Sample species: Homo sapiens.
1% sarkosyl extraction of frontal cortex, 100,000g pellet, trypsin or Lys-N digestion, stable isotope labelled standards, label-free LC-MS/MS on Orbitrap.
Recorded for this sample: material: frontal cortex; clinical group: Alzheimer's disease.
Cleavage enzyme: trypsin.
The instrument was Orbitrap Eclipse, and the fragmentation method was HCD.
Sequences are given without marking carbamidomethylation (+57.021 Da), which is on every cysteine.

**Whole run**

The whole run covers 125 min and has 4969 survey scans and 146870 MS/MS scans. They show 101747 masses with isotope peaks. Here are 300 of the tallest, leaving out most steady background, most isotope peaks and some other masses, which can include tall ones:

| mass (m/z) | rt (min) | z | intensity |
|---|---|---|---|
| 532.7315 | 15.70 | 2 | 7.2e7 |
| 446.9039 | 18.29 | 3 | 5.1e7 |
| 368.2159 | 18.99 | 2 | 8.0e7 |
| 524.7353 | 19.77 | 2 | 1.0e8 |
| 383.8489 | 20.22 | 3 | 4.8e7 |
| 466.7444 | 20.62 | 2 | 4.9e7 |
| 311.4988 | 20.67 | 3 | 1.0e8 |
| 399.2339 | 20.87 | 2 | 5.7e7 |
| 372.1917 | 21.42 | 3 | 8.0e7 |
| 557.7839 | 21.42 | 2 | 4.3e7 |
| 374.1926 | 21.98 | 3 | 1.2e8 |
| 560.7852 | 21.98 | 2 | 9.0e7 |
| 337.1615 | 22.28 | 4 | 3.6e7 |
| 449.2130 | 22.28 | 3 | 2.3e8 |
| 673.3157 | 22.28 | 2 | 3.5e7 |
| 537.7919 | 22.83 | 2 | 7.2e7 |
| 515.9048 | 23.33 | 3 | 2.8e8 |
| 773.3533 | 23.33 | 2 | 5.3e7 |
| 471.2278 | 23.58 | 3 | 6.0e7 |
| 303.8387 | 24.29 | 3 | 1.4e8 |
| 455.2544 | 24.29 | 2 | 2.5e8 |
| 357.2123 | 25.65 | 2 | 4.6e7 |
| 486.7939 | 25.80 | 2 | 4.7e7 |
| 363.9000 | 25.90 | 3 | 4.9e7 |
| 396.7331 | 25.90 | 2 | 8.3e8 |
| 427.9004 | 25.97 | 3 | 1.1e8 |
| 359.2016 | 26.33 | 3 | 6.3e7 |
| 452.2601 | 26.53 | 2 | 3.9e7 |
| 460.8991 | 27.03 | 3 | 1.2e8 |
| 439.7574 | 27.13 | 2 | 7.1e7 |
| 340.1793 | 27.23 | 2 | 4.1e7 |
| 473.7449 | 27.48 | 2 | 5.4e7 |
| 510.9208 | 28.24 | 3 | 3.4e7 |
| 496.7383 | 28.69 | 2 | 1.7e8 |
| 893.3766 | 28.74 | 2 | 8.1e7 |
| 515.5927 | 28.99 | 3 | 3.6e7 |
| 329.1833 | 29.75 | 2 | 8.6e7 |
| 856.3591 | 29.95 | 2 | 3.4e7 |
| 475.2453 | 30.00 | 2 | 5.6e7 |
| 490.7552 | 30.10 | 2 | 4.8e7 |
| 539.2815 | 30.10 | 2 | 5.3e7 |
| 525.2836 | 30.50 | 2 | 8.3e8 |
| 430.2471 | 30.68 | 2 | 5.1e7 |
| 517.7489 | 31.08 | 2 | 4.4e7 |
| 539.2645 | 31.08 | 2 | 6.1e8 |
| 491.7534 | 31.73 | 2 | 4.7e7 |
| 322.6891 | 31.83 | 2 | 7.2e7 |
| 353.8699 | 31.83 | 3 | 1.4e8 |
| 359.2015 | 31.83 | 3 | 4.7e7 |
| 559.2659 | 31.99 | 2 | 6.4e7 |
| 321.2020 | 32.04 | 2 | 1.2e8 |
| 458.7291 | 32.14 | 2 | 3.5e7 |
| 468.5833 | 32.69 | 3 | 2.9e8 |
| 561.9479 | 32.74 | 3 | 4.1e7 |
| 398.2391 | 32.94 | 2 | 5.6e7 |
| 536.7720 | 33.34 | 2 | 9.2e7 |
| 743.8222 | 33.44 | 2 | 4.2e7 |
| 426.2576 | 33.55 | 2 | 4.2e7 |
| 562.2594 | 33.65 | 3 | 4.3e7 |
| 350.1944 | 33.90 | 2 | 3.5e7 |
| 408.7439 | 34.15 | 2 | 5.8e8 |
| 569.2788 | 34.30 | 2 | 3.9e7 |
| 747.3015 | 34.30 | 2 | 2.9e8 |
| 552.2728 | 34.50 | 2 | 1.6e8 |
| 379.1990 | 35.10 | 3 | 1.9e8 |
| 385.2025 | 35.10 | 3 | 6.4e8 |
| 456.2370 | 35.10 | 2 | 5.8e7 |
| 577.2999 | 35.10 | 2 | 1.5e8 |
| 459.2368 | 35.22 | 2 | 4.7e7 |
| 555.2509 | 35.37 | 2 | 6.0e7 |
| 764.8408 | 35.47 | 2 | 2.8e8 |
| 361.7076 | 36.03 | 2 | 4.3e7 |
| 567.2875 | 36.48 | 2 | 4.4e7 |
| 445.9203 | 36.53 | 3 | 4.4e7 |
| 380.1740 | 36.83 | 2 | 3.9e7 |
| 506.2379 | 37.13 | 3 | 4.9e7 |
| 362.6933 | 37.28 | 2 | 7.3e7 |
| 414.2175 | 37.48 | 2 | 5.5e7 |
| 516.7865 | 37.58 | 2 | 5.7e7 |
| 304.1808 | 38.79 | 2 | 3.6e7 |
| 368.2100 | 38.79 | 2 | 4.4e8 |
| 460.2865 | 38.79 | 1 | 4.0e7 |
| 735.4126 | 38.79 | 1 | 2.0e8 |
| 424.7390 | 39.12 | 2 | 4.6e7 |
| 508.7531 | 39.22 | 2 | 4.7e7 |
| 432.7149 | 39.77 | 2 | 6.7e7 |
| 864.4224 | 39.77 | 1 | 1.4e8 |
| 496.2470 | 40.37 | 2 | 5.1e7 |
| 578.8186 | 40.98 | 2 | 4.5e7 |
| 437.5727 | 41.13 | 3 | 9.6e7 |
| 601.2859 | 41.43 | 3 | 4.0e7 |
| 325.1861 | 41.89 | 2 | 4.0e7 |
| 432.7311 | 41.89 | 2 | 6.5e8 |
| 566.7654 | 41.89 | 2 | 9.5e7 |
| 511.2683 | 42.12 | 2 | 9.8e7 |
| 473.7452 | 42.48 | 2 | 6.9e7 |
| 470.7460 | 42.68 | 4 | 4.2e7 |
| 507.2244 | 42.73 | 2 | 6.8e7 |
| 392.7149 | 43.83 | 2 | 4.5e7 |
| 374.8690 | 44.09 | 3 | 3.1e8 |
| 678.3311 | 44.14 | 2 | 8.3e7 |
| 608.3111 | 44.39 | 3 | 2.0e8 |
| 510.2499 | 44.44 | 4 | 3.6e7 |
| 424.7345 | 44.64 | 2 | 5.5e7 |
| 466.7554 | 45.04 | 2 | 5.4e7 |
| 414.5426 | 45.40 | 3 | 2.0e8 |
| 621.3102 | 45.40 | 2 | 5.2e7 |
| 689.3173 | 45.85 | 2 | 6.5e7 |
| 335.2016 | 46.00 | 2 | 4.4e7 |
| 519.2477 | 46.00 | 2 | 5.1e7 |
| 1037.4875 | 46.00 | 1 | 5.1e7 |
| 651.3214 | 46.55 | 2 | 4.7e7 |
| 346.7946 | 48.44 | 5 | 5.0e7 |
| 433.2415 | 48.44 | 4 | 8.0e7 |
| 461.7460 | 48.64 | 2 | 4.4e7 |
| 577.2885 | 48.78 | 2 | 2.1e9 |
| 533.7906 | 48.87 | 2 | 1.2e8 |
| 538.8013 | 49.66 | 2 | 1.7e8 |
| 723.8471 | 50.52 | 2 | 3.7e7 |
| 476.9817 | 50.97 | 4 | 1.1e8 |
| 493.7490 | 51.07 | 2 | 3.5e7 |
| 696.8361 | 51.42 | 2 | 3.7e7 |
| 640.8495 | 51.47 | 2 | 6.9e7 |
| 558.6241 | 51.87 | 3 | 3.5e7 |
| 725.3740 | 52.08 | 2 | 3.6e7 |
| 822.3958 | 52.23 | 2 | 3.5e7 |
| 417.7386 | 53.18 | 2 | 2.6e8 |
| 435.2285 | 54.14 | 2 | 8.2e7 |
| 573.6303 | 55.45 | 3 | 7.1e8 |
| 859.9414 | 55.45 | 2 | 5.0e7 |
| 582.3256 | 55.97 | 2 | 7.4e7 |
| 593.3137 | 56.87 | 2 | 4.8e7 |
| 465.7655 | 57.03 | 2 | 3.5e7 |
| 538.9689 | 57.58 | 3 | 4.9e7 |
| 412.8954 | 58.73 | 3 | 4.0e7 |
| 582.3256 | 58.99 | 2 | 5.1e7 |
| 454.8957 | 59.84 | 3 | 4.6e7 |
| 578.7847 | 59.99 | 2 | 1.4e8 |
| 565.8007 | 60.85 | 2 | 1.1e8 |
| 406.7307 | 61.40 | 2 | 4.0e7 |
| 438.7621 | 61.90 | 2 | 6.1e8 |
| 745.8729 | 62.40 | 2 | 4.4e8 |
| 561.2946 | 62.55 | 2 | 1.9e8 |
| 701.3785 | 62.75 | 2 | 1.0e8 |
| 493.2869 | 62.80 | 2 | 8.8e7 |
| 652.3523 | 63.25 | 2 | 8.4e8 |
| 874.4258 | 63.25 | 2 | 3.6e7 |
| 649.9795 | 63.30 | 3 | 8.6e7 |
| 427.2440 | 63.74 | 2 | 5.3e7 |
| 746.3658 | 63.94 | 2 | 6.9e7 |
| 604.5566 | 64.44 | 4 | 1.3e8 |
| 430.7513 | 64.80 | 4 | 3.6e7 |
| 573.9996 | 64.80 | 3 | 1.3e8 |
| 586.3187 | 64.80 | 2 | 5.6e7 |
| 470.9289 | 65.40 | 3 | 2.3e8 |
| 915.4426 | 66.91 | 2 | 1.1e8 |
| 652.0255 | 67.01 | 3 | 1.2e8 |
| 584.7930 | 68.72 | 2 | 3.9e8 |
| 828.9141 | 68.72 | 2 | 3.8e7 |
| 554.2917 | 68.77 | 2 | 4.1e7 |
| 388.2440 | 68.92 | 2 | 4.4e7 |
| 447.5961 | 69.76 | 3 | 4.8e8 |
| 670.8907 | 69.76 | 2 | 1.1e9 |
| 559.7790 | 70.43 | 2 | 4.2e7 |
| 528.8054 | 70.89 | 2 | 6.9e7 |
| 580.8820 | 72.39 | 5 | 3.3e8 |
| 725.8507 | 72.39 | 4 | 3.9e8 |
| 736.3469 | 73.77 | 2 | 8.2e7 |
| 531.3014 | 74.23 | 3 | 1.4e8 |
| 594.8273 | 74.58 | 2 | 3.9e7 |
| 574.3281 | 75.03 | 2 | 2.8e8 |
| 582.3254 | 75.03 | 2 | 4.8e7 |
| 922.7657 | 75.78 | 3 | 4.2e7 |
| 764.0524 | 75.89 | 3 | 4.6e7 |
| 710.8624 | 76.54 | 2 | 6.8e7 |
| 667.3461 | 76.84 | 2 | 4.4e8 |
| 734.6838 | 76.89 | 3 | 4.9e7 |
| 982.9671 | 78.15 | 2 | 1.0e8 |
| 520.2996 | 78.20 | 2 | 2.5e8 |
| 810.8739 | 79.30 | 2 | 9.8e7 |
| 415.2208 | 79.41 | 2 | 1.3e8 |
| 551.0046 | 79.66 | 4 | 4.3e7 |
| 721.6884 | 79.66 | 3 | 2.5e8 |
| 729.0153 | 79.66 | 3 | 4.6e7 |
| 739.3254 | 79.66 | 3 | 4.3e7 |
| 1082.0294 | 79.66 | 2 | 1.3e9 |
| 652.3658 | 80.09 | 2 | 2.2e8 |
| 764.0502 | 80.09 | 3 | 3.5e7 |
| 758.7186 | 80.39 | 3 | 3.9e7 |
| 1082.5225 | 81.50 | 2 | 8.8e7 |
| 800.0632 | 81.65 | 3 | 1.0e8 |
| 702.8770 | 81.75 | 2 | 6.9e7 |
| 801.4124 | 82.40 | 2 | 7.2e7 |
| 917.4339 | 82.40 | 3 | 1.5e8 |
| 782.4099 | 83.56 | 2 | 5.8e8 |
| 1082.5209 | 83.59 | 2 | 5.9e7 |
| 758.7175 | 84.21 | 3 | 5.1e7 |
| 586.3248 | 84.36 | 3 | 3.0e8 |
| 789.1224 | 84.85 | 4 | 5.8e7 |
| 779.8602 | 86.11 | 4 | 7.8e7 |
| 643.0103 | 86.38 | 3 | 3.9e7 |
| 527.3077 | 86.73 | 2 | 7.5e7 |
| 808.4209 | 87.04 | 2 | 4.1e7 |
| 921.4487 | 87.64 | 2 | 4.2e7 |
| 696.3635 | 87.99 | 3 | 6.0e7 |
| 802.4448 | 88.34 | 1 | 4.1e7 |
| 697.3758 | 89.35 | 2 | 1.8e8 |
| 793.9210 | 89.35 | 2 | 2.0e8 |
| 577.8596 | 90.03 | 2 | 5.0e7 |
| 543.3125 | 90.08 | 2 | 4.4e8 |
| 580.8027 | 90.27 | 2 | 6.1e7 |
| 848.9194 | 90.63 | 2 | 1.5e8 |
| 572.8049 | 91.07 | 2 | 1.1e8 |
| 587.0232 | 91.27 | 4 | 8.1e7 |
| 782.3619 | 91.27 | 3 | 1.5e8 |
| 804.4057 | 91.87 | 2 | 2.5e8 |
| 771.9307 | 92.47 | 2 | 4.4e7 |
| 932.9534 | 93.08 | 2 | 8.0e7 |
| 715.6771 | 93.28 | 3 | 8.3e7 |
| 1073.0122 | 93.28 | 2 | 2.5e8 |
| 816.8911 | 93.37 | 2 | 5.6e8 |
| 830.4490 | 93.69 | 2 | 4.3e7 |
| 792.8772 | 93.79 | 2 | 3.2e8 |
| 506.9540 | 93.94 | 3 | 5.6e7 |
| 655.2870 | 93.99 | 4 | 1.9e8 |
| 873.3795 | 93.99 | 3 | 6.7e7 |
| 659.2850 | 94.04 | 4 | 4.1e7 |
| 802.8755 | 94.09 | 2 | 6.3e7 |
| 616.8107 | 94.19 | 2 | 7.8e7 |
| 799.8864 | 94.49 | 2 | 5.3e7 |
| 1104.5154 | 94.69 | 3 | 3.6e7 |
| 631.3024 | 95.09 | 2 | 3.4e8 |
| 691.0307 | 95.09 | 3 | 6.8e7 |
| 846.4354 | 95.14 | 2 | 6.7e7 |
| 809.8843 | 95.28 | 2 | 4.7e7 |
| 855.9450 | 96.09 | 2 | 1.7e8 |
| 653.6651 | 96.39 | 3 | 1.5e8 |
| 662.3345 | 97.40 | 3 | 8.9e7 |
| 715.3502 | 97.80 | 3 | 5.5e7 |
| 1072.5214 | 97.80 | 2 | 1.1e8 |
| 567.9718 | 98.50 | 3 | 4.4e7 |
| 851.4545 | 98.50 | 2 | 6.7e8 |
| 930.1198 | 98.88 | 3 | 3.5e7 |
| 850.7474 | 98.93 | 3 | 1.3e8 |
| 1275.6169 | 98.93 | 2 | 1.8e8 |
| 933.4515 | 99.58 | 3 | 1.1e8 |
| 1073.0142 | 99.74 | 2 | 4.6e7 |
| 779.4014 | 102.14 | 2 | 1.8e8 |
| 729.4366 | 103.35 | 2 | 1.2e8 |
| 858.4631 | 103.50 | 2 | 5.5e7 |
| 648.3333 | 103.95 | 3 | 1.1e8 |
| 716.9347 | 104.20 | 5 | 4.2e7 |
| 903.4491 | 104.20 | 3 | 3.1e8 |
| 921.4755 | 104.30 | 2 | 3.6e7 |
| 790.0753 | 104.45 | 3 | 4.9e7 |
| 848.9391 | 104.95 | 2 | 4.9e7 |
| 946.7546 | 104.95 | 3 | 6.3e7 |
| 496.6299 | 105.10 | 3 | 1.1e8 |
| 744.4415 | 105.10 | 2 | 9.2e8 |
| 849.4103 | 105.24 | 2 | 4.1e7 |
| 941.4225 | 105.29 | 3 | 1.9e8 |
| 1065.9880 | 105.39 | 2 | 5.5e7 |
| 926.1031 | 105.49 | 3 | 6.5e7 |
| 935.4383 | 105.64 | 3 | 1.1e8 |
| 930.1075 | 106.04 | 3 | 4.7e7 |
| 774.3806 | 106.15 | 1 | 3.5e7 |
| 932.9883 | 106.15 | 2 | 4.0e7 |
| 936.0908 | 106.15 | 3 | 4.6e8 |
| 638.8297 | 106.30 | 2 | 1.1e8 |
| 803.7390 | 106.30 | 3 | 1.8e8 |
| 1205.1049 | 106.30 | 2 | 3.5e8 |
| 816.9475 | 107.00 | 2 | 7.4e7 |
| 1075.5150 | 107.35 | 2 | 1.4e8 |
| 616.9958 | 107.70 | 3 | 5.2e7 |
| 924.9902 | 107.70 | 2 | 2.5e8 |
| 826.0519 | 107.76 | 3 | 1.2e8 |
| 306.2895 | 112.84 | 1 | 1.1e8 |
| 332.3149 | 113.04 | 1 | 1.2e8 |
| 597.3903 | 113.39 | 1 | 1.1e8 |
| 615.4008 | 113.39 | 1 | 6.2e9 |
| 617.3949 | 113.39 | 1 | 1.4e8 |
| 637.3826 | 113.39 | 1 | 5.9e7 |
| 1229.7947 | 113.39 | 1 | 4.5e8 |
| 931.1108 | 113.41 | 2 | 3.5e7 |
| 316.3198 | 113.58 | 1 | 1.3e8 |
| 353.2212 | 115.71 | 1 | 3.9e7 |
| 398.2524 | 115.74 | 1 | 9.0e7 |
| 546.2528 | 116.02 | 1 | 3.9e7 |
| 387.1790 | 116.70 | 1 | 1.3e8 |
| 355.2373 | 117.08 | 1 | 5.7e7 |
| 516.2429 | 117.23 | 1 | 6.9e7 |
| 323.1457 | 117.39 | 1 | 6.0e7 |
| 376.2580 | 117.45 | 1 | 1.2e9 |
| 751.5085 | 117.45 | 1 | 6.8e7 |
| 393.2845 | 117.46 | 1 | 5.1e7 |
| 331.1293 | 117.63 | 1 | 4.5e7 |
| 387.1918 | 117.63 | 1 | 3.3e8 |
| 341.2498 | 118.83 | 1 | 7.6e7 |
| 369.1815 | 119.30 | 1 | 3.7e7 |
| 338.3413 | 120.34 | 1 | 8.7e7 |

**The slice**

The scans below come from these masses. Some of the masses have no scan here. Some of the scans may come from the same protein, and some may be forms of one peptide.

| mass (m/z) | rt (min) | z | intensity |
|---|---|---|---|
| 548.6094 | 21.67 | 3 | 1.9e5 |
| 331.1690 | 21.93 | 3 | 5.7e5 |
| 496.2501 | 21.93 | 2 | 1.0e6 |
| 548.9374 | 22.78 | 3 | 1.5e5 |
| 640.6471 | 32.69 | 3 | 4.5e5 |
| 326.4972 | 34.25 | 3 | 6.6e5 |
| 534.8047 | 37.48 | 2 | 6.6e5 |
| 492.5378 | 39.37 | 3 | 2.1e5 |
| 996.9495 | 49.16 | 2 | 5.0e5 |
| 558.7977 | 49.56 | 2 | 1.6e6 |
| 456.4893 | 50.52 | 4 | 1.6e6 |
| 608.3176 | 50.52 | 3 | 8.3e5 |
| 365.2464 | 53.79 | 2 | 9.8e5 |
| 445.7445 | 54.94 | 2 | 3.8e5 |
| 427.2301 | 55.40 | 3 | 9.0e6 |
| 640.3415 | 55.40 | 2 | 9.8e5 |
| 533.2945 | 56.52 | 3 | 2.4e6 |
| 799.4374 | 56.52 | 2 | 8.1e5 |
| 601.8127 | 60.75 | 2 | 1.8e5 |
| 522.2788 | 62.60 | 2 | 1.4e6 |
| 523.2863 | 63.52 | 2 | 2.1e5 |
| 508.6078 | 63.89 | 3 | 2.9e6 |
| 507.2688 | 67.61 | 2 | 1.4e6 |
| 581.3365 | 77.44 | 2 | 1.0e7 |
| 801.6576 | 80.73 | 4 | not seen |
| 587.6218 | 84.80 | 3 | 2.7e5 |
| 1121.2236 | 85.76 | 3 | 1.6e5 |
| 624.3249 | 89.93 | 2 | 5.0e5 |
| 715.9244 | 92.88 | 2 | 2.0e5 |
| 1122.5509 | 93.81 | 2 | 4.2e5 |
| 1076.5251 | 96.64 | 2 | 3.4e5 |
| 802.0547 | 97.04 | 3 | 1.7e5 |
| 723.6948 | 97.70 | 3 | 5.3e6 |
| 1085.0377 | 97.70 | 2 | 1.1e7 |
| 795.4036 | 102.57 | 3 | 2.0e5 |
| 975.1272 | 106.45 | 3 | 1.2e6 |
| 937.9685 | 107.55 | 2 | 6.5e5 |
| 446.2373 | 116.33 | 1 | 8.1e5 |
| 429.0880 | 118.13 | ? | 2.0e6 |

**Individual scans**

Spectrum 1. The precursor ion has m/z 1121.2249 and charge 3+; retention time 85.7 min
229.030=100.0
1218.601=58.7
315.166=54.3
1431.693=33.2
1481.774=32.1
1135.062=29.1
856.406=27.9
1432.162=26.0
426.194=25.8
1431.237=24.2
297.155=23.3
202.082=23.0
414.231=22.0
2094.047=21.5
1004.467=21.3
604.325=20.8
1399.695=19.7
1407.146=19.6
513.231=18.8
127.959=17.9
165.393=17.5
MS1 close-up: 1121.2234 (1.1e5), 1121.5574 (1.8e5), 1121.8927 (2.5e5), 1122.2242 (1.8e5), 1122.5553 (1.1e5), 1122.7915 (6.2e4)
Likeliest peptide: NSLVSPAQEPAPLQTAM(ox)EPQTTVVHN(deam)ATDGIK (low); alternatively NSLVSPAQEP(ox)APLQTAMEPQTTVVHN(deam)ATDGIK (very low); alternatively NSLVSPAQEPAP(ox)LQTAMEPQTTVVHN(deam)ATDGIK (very low)
Same sequence; the site is what is uncertain.
Explained peaks for the first candidate: b2 202.082; b3-H2O 297.155; b3 315.166; b4 414.231; PAQE internal 426.194; y6 604.325; y8 856.406; y23++ 1218.601; y14 1481.774

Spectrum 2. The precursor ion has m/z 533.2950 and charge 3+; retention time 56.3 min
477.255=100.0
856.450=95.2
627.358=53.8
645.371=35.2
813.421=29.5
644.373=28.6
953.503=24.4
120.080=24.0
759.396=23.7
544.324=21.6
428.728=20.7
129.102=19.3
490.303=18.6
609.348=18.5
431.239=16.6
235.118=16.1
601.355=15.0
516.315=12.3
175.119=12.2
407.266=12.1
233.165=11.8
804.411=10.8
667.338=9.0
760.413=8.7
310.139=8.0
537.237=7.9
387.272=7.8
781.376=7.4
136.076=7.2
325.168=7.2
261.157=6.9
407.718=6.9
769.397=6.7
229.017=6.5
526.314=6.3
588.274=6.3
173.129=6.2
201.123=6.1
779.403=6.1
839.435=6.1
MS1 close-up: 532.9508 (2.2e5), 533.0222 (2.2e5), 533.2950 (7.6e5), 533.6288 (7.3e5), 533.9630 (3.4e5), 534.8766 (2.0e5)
Likeliest peptide: HPPVLTPPDQEVIR (very high)
Explained peaks: y1 175.119; b2 235.118; PPD internal 310.139; y3 387.272; PPVL internal 407.266; y7++ 428.728; b4 431.239; y8++ 477.255; y4 516.315; b5-H2O 526.314; b5 544.324; b6-H2O 627.358; y5 644.373; b6 645.371; y6 759.396; y7 856.450; y8 953.503

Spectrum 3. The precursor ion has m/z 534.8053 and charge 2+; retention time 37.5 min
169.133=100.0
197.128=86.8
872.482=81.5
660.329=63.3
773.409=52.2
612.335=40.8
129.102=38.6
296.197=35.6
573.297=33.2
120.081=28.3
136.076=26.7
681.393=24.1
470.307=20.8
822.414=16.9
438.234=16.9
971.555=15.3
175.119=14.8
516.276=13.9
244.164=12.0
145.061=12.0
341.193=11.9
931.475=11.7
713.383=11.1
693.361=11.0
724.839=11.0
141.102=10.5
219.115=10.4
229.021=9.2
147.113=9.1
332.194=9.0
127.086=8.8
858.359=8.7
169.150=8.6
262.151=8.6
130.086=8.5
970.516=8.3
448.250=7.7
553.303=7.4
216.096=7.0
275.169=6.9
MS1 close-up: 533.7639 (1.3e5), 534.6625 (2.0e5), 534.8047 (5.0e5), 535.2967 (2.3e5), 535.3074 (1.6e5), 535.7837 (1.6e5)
Likeliest peptide: PVVLSGPSGAGK (very high)
Explained peaks: y1-H2O 129.102; y1-NH3 130.086; SG internal 145.061; y1 147.113; a2 169.133; b2 197.128; SGA internal 216.096; y3 275.169; b3 296.197; y4 332.194; y6 516.276; y7 573.297; y8 660.329; y9 773.409; y10 872.482; y11 971.555

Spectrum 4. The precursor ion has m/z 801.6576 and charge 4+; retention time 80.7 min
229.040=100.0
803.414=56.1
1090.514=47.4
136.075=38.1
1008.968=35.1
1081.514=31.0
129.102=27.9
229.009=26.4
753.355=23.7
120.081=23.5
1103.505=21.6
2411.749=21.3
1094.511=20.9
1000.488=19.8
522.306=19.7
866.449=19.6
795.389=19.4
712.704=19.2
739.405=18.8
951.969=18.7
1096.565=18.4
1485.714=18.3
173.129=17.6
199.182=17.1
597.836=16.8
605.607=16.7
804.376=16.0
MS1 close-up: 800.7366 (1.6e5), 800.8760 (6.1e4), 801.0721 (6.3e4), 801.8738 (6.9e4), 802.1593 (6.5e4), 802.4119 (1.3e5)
Likeliest peptide: no confident match

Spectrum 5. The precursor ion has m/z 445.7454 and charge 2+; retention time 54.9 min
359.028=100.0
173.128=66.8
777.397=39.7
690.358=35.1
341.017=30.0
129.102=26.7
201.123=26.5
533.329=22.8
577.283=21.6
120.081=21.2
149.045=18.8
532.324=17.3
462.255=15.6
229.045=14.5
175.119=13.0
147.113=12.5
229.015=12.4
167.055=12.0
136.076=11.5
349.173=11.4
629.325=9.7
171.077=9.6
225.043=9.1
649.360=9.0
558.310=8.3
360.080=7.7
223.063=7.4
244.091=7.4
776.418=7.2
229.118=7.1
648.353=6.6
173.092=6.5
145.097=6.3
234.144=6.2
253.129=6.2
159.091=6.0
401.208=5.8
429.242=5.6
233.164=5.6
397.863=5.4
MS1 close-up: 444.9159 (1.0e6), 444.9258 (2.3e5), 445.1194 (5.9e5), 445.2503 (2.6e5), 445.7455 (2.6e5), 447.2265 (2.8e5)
Likeliest peptide: LSIDLSDK (very high)
Explained peaks: y1-H2O 129.102; y1 147.113; a2 173.128; b2 201.123; y3 349.173; b4 429.242; y4 462.255; y5 577.283; y6 690.358; y7 777.397

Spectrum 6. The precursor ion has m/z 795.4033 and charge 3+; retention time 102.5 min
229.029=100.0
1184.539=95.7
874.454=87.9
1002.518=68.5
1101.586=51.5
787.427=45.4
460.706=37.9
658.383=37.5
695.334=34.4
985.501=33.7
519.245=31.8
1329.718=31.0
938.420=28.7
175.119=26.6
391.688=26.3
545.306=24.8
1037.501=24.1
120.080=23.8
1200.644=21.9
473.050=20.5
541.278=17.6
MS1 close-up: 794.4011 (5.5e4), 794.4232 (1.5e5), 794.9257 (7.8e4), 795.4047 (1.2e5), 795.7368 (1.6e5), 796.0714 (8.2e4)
Likeliest peptide: HSIDEISSSVEVVQSEIEQLR (very high)
Explained peaks: y1 175.119; b7++ 391.688; b10-H2O++ 519.245; y4 545.306; y5 658.383; b6 695.334; y6 787.427; y7 874.454; b9-H2O 938.420; y8-NH3 985.501; y8 1002.518; b10-H2O 1037.501; y9 1101.586; b11 1184.539; y10 1200.644; y11 1329.718

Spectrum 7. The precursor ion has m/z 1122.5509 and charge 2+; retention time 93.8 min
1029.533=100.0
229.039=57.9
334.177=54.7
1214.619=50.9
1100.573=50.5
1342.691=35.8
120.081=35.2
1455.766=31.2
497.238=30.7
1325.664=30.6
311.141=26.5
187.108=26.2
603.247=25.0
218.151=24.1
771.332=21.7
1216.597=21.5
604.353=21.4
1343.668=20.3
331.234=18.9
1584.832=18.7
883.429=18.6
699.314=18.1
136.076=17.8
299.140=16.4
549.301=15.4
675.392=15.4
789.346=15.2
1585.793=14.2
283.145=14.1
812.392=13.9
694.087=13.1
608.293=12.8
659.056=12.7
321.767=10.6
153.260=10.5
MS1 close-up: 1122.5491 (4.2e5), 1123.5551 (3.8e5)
Likeliest peptide: SVFYYEIQNAPEQACLLAK (very high)
Explained peaks: F immonium 120.081; Y immonium 136.076; b2 187.108; y2 218.151; FY-CO internal 283.145; FY internal 311.141; y3 331.234; b3 334.177; b4 497.238; FYYE internal 603.247; y5 604.353; y6 675.392; PEQACL internal 699.314; b6-H2O 771.332; b6 789.346; y9 1029.533; y10 1100.573; y11 1214.619; y12-NH3 1325.664; y12 1342.691; y13 1455.766; y14 1584.832

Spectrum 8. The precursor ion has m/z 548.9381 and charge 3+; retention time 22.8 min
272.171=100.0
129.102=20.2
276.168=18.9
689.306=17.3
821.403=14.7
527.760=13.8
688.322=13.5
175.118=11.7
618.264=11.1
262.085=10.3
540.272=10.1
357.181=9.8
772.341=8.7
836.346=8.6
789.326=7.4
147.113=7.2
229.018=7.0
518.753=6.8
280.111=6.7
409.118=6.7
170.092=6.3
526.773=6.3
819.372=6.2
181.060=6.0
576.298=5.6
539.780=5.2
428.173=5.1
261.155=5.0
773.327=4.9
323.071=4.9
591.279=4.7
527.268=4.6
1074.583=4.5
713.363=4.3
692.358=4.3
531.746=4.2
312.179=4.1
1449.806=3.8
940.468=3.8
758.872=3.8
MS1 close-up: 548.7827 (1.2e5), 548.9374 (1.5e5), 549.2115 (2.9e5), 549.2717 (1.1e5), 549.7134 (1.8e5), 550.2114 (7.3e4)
Likeliest peptide: KSSSSVHLMPQSN(deam)NK (low); alternatively KSSSSVHLMPQ(deam)SNNK (very low); alternatively KSSSSVHLMPQSNN(deam)K (very low)
Same sequence; the site is what is uncertain.
Explained peaks for the first candidate: y1-H2O 129.102; y1 147.113; y2 261.155; b7++ 357.181; b6 576.298; y5 591.279; y6 688.322; b7 713.363; y7 819.372; b9-NH3 940.468

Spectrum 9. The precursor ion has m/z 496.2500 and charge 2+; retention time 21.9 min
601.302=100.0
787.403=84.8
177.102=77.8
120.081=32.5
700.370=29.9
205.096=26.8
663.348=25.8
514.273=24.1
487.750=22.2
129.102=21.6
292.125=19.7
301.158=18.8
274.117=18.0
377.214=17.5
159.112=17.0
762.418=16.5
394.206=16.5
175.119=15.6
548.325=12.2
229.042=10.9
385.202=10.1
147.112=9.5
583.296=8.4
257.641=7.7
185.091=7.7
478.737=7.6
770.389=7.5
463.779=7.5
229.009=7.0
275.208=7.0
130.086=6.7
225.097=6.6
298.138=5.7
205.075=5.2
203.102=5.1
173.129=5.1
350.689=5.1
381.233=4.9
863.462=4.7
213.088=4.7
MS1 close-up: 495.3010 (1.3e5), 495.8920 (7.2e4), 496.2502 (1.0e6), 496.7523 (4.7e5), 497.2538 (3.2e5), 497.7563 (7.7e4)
Likeliest peptide: GFSVSHTTR (very high)
Explained peaks: F immonium 120.081; y1 175.119; a2 177.102; TT-H2O internal 185.091; TT internal 203.102; b2 205.096; SH internal 225.097; y4++ 257.641; b3-H2O 274.117; b3 292.125; y5++ 301.158; y6++ 350.689; y3 377.214; y7-H2O++ 385.202; y7++ 394.206; y4 514.273; y5-H2O 583.296; y5 601.302; y6 700.370; y7 787.403

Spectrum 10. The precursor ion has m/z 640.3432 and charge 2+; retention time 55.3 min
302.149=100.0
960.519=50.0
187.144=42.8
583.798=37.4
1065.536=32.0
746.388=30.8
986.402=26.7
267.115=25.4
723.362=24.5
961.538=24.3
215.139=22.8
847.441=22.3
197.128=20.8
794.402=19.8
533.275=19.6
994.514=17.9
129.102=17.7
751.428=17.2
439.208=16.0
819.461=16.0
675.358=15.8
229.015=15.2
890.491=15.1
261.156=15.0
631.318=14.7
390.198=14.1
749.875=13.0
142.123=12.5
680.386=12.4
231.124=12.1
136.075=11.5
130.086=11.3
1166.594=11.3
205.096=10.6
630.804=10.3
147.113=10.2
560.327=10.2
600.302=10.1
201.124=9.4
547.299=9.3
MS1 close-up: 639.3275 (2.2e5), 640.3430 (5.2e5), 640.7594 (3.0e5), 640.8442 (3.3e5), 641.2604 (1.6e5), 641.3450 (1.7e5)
Likeliest peptide: ITADQALKHPW (very high)
Explained peaks: a2 187.144; b2-H2O 197.128; y1 205.096; b2 215.139; y2 302.149; y3 439.208; y9++ 533.275; y10++ 583.798; b6 600.302; y5 680.386; y6 751.428; b9-H2O 960.519; y8 994.514; y9 1065.536; y10 1166.594

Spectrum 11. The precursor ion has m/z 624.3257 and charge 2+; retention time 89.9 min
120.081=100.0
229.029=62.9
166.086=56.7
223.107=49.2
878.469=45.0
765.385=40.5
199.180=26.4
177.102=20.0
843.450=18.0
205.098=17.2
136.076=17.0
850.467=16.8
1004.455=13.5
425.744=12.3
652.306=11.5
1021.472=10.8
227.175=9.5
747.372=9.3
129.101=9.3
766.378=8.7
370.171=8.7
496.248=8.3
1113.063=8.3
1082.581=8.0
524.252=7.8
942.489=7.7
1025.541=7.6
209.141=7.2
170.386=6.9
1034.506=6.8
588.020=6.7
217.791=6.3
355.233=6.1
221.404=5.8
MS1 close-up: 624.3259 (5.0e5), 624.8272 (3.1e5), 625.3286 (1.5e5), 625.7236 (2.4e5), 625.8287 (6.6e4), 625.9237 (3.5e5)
Likeliest peptide: LLQEHSGIFGF (very high)
Explained peaks: F immonium 120.081; y1 166.086; a2 199.180; y2-H2O 205.098; y2 223.107; b2 227.175; b3 355.233; y3 370.171; b7-H2O 747.372; b7 765.385; b8 878.469; y9 1021.472; b9 1025.541

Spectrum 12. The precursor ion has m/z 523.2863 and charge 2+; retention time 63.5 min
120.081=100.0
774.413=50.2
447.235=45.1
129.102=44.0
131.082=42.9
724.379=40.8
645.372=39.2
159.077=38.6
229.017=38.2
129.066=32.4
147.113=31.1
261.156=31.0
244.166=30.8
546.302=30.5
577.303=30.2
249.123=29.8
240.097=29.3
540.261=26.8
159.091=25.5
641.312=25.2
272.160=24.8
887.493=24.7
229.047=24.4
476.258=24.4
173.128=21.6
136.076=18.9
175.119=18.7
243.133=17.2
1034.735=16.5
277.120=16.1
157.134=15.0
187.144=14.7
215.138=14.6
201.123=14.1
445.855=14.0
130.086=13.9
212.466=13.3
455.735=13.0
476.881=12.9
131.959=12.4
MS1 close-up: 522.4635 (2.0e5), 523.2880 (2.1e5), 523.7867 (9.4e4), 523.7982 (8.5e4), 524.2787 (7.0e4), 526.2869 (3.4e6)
Likeliest peptide: SALEVVWNK (very high)
Explained peaks: y1-H2O 129.102; y1-NH3 130.086; a2 131.082; y1 147.113; b2 159.077; W immonium 159.091; a3 244.166; y2 261.156; b3 272.160; y3 447.235; y4 546.302; y5 645.372; y6 774.413; y7 887.493

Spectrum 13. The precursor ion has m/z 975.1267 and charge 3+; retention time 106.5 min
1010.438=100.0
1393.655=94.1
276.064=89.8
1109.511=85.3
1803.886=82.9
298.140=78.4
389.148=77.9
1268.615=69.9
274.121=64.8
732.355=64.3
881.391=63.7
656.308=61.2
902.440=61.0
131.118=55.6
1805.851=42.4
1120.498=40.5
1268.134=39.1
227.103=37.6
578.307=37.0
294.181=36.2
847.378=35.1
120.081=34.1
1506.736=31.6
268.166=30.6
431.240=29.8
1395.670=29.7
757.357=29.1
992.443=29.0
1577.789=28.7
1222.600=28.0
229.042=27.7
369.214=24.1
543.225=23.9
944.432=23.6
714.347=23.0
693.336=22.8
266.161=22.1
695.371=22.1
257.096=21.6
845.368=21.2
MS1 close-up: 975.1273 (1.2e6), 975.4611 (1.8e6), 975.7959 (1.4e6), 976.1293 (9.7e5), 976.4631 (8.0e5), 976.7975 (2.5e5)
Likeliest peptide: ICDPGLTSFEPEALGNLVEGMDFHKF (very high)
Explained peaks: F immonium 120.081; EP internal 227.103; HK internal 266.161; PGL internal 268.166; b2 274.121; CD internal 276.064; y2 294.181; PEA internal 298.140; PGLT internal 369.214; b3 389.148; y3 431.240; b5 543.225; y4 578.307; b6 656.308; y5 693.336; b7 757.357; y7 881.391; y16++ 902.440; y8-H2O 992.443; y8 1010.438; y9 1109.511; b10 1120.498; y10 1222.600; y12 1393.655; y13 1506.736; y14 1577.789; y16 1803.886

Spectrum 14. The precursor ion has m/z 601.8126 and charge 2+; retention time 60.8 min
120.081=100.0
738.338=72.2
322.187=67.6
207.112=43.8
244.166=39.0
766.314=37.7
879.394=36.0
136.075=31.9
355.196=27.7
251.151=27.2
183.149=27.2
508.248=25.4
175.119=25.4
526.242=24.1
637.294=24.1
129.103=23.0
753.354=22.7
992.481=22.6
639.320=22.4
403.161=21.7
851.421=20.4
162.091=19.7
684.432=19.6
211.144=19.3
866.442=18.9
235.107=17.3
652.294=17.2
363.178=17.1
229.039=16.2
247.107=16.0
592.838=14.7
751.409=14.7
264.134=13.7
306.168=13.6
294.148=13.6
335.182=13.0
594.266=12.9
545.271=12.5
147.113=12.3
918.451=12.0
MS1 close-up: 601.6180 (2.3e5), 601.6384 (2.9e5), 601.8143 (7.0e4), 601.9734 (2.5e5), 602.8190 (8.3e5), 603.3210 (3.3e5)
Likeliest peptide: LPILGDACSTR (very high)
Explained peaks: y1 175.119; a2 183.149; b2 211.144; y10++ 545.271; y5 594.266; y7 766.314; y8 879.394; y9 992.481
Looks chimeric with: LHLGTTQNSLTEADFR [z=3] - b2 251.151; y2 322.187; y4 508.248; y5 637.294; y6 738.338; b7 751.409; y7 851.421

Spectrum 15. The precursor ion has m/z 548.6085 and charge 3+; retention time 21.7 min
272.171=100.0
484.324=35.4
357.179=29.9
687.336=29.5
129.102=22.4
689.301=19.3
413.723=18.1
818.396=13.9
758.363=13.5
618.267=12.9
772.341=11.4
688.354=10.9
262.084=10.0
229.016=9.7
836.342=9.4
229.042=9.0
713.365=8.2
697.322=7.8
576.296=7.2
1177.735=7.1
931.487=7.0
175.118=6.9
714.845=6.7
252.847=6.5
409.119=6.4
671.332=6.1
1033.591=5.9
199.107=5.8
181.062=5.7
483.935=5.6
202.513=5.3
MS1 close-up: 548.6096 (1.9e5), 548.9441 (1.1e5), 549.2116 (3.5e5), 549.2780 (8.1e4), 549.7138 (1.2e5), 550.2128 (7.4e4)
Likeliest peptide: KSSSSVHLMPQSNNK (very high)
Explained peaks: y1-H2O 129.102; b2-NH3 199.107; b7++ 357.179; b8++ 413.723; b6 576.296; y12++ 671.332; y6 687.336; b7 713.365; y13++ 714.845; y14++ 758.363
Looks chimeric with: NM(ox)M(ox)AACDPR [z=2] - y1 175.118; b2 262.084; y2 272.171; b3 409.119; y5 618.267; y6 689.301; y7 836.342

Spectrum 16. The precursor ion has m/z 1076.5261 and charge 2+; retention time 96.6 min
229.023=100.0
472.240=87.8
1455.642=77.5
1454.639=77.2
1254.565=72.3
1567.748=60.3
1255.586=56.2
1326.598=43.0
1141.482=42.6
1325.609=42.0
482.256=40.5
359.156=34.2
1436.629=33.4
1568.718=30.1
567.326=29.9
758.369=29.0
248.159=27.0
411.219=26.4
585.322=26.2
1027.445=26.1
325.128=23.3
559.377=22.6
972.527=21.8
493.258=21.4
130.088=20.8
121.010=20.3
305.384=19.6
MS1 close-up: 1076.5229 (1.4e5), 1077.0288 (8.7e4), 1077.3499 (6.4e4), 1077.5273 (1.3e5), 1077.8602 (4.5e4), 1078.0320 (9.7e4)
Likeliest peptide: ITEQLIEAINN(-nh3)GDFEAYTK (low); alternatively ITEQLIEAIN(-nh3)NGDFEAYTK (very low)
Same sequence; the site is what is uncertain.
Explained peaks for the first candidate: y1-NH3 130.088; y2 248.159; TEQ internal 359.156; y3 411.219; b4 472.240; y4 482.256; b5 585.322; y6 758.369; y9 1027.445; y10 1141.482; y11 1254.565; y12 1325.609; y13-H2O 1436.629; y13 1454.639; y13 iso1 1455.642; y14 1567.748

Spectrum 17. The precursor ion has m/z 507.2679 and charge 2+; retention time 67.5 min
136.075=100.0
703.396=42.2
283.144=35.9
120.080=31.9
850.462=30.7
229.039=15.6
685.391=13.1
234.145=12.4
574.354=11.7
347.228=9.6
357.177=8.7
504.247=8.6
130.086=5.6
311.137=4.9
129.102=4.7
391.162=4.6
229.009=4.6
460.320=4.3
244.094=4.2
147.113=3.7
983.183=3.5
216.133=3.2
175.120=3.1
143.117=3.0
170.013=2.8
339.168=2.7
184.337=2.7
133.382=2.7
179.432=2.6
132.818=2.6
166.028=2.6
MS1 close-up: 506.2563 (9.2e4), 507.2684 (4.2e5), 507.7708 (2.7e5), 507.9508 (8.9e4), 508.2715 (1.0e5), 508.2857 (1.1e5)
Likeliest peptide: YFENLLSK (very high)
Explained peaks: F immonium 120.080; y1-H2O 129.102; y1-NH3 130.086; Y immonium 136.075; y1 147.113; y2-H2O 216.133; y2 234.145; EN internal 244.094; a2 283.144; b2 311.137; ENL-H2O internal 339.168; y3 347.228; ENL internal 357.177; FEN internal 391.162; y4 460.320; FENL internal 504.247; y5 574.354; y6-H2O 685.391; y6 703.396; y7 850.462

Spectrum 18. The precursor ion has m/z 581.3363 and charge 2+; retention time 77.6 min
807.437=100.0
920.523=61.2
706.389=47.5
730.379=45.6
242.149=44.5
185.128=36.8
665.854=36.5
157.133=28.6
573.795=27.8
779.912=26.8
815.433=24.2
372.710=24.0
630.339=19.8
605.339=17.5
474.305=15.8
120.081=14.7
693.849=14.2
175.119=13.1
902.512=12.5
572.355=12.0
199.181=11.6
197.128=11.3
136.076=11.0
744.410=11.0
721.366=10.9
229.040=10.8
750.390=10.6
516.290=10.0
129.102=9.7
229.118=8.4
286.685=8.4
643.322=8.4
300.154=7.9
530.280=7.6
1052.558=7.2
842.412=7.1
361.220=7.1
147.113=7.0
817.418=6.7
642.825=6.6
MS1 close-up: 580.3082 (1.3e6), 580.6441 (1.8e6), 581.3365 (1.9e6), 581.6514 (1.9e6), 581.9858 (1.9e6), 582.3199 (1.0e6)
Likeliest peptide: GAILTTMLVSR (very high)
Explained peaks: y1 175.119; b3 242.149; y3 361.220; y4 474.305; y5 605.339; y6 706.389; y7 807.437; y8-H2O 902.512; y8 920.523

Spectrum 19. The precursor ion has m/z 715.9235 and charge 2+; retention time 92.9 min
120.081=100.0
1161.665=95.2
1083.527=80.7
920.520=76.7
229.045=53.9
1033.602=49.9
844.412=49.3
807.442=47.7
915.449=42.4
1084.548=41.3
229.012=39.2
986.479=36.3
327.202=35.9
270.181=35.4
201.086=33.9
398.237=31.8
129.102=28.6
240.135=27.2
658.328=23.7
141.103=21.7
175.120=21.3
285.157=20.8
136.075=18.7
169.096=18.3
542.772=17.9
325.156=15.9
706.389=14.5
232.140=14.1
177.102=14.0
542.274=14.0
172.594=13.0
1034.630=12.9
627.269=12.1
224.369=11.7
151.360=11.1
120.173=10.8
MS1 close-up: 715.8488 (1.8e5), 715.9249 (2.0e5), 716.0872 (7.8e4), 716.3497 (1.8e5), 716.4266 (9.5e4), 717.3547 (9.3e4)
Against scan 18, this peptide measures about 269.17 Da heavier. Shared peaks include that scan's y1, y6, y7 and y8.
Likeliest peptide: LK(fo)GAILTTMLVSR (high)
Explained peaks: y1 175.120; b2 270.181; K(fo)GA internal 285.157; b3 327.202; b4 398.237; y6 706.389; y7 807.442; y8 920.520; y9 1033.602; y11 1161.665

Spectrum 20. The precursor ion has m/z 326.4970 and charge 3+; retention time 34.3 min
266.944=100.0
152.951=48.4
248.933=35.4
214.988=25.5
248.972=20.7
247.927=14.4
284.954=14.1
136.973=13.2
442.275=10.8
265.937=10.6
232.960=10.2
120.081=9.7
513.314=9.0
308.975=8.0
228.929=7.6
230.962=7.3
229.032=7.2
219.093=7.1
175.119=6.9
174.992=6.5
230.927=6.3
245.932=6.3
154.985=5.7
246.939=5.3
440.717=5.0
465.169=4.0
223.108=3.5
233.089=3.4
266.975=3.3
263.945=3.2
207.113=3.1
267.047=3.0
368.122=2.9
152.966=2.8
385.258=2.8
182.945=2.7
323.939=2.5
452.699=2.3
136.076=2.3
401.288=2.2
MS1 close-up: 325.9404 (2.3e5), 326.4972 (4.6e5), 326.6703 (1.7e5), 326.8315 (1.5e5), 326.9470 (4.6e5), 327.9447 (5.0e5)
Likeliest peptide: PDDHAGPIR (moderate)
Explained peaks: y1 175.119; b4++ 233.089; y3 385.258; y8++ 440.717; y4 442.275; b4 465.169; y5 513.314

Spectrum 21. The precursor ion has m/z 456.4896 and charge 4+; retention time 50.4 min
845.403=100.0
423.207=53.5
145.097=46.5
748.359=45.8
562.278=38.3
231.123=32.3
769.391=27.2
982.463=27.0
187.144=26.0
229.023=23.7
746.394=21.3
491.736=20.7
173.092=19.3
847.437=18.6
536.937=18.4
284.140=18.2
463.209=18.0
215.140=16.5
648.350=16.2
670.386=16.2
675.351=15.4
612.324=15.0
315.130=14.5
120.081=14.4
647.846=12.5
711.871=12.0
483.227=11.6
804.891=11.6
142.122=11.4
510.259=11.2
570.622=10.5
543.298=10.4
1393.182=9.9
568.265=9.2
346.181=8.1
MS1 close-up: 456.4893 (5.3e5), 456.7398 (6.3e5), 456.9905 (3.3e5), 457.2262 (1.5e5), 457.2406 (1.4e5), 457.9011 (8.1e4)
Relative to scan 10, the neutral mass is about 543.26 Da heavier. The peaks in common include that scan's b2. Shifted by that mass, divided by the ion's charge: that scan's y1 to 748.359 (y5 here), y2 to 845.403 (y6 here), y3 to 982.463 (y7 here), y9++ to 804.891 (y13++ here).
Likeliest peptide: ITADQALKHPWVCQR (very high)
Explained peaks: TA-CO internal 145.097; TA internal 173.092; a2 187.144; b2 215.140; PW internal 284.140; ADQ internal 315.130; y6++ 423.207; y3 463.209; y7-NH3++ 483.227; y7++ 491.736; y13+++ 536.937; y4 562.278; y14+++ 570.622; y9++ 612.324; y10++ 647.846; y10++ iso1 648.350; y11++ 711.871; y5 748.359; y12++ 769.391; y13++ 804.891; y6 845.403; y7 982.463

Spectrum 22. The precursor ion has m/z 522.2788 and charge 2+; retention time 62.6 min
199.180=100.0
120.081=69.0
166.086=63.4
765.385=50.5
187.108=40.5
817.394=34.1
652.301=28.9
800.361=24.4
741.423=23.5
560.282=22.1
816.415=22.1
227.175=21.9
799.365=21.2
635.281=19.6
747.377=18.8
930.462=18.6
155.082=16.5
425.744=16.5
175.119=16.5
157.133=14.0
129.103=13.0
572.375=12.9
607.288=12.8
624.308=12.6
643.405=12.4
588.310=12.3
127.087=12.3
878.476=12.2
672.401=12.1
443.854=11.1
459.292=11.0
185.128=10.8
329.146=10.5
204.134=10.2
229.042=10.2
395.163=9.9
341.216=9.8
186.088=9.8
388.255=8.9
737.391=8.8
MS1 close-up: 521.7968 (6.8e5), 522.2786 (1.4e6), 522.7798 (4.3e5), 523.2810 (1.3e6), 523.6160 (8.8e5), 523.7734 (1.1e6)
Relative to scan 11, this peptide measures about 204.09 Da lighter. Recurring here: scan 11's b2, b7, b8 and y1. Shifted by that mass: scan 11's y9 to 817.394 (y7 here).
Likeliest peptide: LLQEHSGIF (very high)
Explained peaks: F immonium 120.081; y1 166.086; a2 199.180; b2 227.175; y5 560.282; a7 737.391; b7-H2O 747.377; b7 765.385; y7-H2O 799.365; y7-NH3 800.361; y7 817.394; b8 878.476; y8 930.462

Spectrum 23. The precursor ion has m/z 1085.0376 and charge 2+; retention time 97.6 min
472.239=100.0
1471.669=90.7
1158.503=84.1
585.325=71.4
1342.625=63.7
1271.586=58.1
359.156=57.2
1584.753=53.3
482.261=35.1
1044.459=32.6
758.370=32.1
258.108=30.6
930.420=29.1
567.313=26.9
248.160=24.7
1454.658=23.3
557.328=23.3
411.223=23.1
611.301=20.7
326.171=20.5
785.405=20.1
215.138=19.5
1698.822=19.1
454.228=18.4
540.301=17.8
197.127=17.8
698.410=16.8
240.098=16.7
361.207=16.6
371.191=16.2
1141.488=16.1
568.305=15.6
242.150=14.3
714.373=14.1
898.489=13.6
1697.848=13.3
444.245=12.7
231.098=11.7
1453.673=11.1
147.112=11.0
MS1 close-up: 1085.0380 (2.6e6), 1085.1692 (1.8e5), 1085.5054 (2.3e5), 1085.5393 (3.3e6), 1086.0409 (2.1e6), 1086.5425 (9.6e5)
Likeliest peptide: ITEQLIEAINNGDFEAYTK (very high)
Explained peaks: y1 147.112; b2-H2O 197.127; b2 215.138; TE internal 231.098; EQ-H2O internal 240.098; QL internal 242.150; y2 248.160; EQ internal 258.108; b3-H2O 326.171; TEQ internal 359.156; EQL internal 371.191; y3 411.223; a4 444.245; b4-H2O 454.228; b4 472.239; y4 482.261; a5 557.328; b5-H2O 567.313; b5 585.325; y5 611.301; b6 698.410; y6 758.370; b8 898.489; y8 930.420; y9 1044.459; y10-NH3 1141.488; y10 1158.503; y11 1271.586; y12 1342.625; y13 1471.669; y14 1584.753; y15 1697.848

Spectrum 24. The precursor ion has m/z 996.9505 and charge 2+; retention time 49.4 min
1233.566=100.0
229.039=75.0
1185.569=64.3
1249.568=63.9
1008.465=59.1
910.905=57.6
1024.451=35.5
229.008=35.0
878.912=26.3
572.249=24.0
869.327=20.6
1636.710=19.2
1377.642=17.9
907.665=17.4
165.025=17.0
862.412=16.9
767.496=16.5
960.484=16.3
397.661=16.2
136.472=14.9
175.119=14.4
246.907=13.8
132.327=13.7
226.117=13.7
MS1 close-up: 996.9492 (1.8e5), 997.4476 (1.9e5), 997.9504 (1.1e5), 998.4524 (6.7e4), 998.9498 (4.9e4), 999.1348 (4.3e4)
Likeliest peptide: TAPSAGMQPQPSLCSSAM(ox)R (moderate); alternatively TAPSAGM(ox)QPQPSLCSSAMR (very low)
Same sequence; the site is what is uncertain.
Explained peaks for the first candidate: y1 175.119; PSAGMQ internal 572.249; y17-CH4SO++ 878.912; y17++ 910.905; y9 1024.451; y11-CH4SO 1185.569; y11 1249.568; y12 1377.642; y15 1636.710

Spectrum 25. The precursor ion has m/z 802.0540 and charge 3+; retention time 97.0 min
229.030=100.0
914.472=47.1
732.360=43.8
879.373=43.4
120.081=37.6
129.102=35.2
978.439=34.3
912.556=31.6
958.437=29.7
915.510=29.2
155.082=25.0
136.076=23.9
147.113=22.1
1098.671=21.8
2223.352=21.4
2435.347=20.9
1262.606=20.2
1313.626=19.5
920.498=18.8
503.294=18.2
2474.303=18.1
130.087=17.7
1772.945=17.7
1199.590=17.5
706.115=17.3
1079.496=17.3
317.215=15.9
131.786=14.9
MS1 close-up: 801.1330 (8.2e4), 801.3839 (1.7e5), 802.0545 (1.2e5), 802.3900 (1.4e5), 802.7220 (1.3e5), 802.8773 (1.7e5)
Likeliest peptide: PGLTSFEPEALGNLVEGM(ox)DFHK (high)
Explained peaks: F immonium 120.081; y1-H2O 129.102; y1-NH3 130.087; y1 147.113; b2 155.082; b7 732.360; y7 879.373; b9 958.437; y8 978.439; b12 1199.590; y11 1262.606; b13 1313.626

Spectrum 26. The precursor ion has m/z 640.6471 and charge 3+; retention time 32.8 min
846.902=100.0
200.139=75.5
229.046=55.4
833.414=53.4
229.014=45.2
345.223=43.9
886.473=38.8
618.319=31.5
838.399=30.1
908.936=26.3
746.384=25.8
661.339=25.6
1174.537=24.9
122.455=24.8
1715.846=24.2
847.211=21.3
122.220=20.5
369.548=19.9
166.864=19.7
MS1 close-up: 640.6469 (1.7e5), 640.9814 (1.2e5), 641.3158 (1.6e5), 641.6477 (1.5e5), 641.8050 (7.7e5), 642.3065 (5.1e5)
Likeliest peptide: NIYRNPQNSSQSADGLR (high)
Explained peaks: a2 200.139; y3 345.223; y6 618.319; b5 661.339; y8 833.414; y15++ 846.902

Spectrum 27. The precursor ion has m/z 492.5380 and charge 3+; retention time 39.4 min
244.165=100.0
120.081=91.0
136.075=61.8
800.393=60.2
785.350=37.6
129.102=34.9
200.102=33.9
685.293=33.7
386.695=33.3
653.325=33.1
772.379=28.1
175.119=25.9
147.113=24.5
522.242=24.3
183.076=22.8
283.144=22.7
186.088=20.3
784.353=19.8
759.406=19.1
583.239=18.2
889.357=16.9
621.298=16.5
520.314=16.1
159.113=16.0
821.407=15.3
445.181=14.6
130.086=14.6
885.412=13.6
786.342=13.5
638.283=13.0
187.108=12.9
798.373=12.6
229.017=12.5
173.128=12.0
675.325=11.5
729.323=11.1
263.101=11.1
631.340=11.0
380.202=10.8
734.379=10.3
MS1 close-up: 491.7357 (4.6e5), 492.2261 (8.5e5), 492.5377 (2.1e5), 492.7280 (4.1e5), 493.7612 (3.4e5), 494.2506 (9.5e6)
Likeliest peptide: FYFECHNSTDR (high)
Explained peaks: F immonium 120.081; Y immonium 136.075; y1 175.119; a2 283.144; y7++ 445.181; y9++ 583.239; y6 729.323; y7 889.357

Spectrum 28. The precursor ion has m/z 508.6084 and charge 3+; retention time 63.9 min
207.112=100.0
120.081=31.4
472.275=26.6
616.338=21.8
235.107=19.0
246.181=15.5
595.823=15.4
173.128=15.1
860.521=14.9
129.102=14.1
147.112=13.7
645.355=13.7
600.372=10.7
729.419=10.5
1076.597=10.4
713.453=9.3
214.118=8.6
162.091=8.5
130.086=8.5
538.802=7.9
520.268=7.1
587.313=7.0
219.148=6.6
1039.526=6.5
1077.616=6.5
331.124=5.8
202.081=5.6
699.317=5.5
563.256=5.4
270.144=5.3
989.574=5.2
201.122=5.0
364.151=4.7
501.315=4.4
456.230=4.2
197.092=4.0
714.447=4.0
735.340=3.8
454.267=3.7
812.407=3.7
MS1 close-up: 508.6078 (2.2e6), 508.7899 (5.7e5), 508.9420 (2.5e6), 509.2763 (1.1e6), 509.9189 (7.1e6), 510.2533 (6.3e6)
Likeliest peptide: SFVNSEFLKPEVK (very high)
Explained peaks: F immonium 120.081; y1-H2O 129.102; y1-NH3 130.086; y1 147.112; NS internal 202.081; a2 207.112; VN internal 214.118; b2 235.107; y2 246.181; NSE internal 331.124; SEF internal 364.151; y4-H2O 454.267; y4 472.275; y9++ 538.802; y10-NH3++ 587.313; y10++ 595.823; y5 600.372; y11++ 645.355; y6 713.453; y7 860.521; y9 1076.597

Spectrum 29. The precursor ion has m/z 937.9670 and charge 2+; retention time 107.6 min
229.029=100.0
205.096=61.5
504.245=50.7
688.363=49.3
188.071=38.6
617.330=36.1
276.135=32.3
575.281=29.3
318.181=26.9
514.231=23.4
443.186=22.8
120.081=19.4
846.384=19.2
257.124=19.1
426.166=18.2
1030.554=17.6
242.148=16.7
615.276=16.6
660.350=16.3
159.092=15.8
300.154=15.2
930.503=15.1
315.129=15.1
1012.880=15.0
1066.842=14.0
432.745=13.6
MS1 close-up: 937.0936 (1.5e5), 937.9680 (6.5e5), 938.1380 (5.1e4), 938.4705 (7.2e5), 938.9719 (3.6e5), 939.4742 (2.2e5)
Likeliest peptide: LADFGLAIEVQGEQQAW (very high)
Explained peaks: F immonium 120.081; W immonium 159.092; y1 205.096; GLA internal 242.148; QQ internal 257.124; y2 276.135; b3 300.154; QGE internal 315.129; FGL internal 318.181; QGEQ internal 443.186; b5 504.245; b6 617.330; b7 688.363; y7 846.384; b9 930.503

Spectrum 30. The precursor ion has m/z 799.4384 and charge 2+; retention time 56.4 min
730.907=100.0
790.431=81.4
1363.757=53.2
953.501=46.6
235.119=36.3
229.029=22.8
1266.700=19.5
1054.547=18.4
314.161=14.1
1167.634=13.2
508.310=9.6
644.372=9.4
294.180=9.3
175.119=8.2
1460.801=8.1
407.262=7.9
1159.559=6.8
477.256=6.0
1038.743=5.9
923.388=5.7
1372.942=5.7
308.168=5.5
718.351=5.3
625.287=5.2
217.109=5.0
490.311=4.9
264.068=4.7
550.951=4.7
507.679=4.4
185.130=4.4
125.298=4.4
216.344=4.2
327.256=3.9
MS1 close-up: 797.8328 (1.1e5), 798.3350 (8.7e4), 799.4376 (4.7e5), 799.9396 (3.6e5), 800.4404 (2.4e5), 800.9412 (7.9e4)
The same neutral mass as scan 2, in a different charge state and at about the same time. The peaks in common include scan 2's b2, y1, y5, y8 and y8++.
Likeliest peptide: HPPVLTPPDQEVIR (very high)
Explained peaks: y1 175.119; b2-H2O 217.109; b2 235.119; PPV internal 294.180; b3-H2O 314.161; PPVL internal 407.262; y8++ 477.256; PPVLT internal 508.310; y5 644.372; y13++ 730.907; precursor-H2O++ 790.431; y8 953.501; y9 1054.547; y10 1167.634; y11 1266.700; y12 1363.757; y13 1460.801

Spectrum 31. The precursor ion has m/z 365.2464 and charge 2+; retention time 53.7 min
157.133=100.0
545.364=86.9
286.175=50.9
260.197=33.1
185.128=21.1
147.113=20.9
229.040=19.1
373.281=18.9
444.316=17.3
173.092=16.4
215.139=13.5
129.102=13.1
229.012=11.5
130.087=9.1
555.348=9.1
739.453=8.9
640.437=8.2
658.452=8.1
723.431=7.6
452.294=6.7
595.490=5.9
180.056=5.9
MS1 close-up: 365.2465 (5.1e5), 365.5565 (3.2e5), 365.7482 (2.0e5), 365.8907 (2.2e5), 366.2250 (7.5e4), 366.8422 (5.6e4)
Likeliest peptide: ALTALLK (high); alternatively ALTAILK (very low)
Mass alone cannot separate the I and L versions.
Explained peaks for the first candidate: y1-H2O 129.102; y1-NH3 130.087; y1 147.113; a2 157.133; TA internal 173.092; b2 185.128; LT internal 215.139; y2 260.197; b3 286.175; y3 373.281; y4 444.316; y5 545.364; y6-H2O 640.437; y6 658.452

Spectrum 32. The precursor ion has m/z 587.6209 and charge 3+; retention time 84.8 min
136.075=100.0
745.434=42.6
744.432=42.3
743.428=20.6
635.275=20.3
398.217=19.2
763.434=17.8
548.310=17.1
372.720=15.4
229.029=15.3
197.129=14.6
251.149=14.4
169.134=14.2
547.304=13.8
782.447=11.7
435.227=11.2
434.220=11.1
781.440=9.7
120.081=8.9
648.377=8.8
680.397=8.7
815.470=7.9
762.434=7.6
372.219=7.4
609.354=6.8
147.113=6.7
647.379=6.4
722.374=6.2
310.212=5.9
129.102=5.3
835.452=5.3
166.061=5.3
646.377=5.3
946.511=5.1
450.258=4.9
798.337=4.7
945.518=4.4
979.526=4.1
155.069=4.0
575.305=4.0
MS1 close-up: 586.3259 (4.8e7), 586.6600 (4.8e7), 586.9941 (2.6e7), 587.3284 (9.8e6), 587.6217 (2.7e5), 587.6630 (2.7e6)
Likeliest peptide: RFTDDYQLFEELGK (high)
Explained peaks: F immonium 120.081; y1-H2O 129.102; Y immonium 136.075; y1 147.113; y5 575.305; b5 635.275; y6 722.374; b6 798.337; y7 835.452

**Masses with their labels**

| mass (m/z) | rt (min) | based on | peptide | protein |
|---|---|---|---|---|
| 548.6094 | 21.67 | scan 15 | KSSSSVHLMPQSNNK | CAMK2G |
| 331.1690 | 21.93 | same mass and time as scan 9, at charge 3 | GFSVSHTTR | GUK1 |
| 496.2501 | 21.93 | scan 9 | GFSVSHTTR | GUK1 |
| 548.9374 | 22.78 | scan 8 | KSSSSVHLMPQSN(deam)NK (site uncertain) | CAMK2G |
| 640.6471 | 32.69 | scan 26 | NIYRNPQNSSQSADGLR | U2AF1 |
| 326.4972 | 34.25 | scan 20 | PDDHAGPIR (uncertain) | AARSD1, if the peptide is right |
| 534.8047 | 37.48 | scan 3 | PVVLSGPSGAGK | GUK1 |
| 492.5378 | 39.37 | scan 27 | FYFECHNSTDR | UNC13C |
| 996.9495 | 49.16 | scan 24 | TAPSAGMQPQPSLCSSAM(ox)R (site uncertain) | CAMK2G |
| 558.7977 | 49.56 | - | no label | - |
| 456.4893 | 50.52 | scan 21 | ITADQALKHPWVCQR | CAMK2G |
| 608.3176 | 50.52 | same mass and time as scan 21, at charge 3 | ITADQALKHPWVCQR | CAMK2G |
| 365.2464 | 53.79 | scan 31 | ALTALLK | AARSD1 (or a close relative) |
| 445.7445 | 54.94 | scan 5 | LSIDLSDK | UNC13C |
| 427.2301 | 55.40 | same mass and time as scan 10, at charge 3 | ITADQALKHPW | CAMK2G |
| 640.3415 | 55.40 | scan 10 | ITADQALKHPW | CAMK2G |
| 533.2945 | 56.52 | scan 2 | HPPVLTPPDQEVIR | PRKCB |
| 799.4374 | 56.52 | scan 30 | HPPVLTPPDQEVIR | PRKCB |
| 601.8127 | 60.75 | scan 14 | LPILGDACSTR | WDR19 |
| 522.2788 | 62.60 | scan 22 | LLQEHSGIF | GUK1 |
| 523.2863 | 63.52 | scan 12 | SALEVVWNK | UNC13C |
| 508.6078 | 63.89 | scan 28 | SFVNSEFLKPEVK | PRKCB |
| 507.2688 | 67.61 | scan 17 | YFENLLSK | CAMK2G |
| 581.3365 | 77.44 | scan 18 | GAILTTMLVSR | CAMK2G |
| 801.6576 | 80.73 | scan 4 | no label | - |
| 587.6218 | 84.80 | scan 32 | RFTDDYQLFEELGK | CAMK2G |
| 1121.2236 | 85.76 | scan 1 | NSLVSPAQEPAPLQTAM(ox)EPQTTVVHN(deam)ATDGIK (only a guess) | CAMK2G, if the peptide is right |
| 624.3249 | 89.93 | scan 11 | LLQEHSGIFGF | GUK1 |
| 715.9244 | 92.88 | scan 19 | LK(fo)GAILTTMLVSR | CAMK2G |
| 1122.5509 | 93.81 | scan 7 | SVFYYEIQNAPEQACLLAK | YWHAH |
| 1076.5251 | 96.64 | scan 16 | ITEQLIEAINN(-nh3)GDFEAYTK (uncertain) | CAMK2G, if the peptide is right |
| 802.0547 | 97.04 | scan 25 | PGLTSFEPEALGNLVEGM(ox)DFHK | CAMK2G |
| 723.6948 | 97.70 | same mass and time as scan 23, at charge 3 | ITEQLIEAINNGDFEAYTK | CAMK2G |
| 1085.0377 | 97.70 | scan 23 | ITEQLIEAINNGDFEAYTK | CAMK2G |
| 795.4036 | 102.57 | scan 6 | HSIDEISSSVEVVQSEIEQLR | UNC13C |
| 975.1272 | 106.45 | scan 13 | ICDPGLTSFEPEALGNLVEGMDFHKF | CAMK2G |
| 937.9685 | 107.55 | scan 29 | LADFGLAIEVQGEQQAW | CAMK2G |
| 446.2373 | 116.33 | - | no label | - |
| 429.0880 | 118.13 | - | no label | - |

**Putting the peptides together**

- Scans 2, 28 and 30: 2 peptides of Isoform Beta-II of Protein kinase C beta type (PRKCB, P05771-2). These scans cover residues 636-649 and 660-672 of its 673 residues.
- Scans 3, 9, 11 and 22: 4 peptides of Guanylate kinase (GUK1, Q16774). These scans cover residues 6-17 and 24-41 of its 197 residues.
- Scans 5, 6, 12 and 27: 4 peptides of Protein unc-13 homolog C (UNC13C, Q8NB66). These scans cover residues 272-292, 783-790, 806-814 and 1271-1281 of its 2214 residues.
- Scans 8, 10, 13, 15, 17, 18, 19, 21, 23, 24, 25, 29 and 32: 12 peptides of Calcium/calmodulin-dependent protein kinase type II subunit gamma (CAMK2G, Q13555). These scans cover residues 9-22, 155-171, 261-275, 300-312, 333-347, 408-426 and 433-485 of its 558 residues. Scans 1 and 16 may belong here too.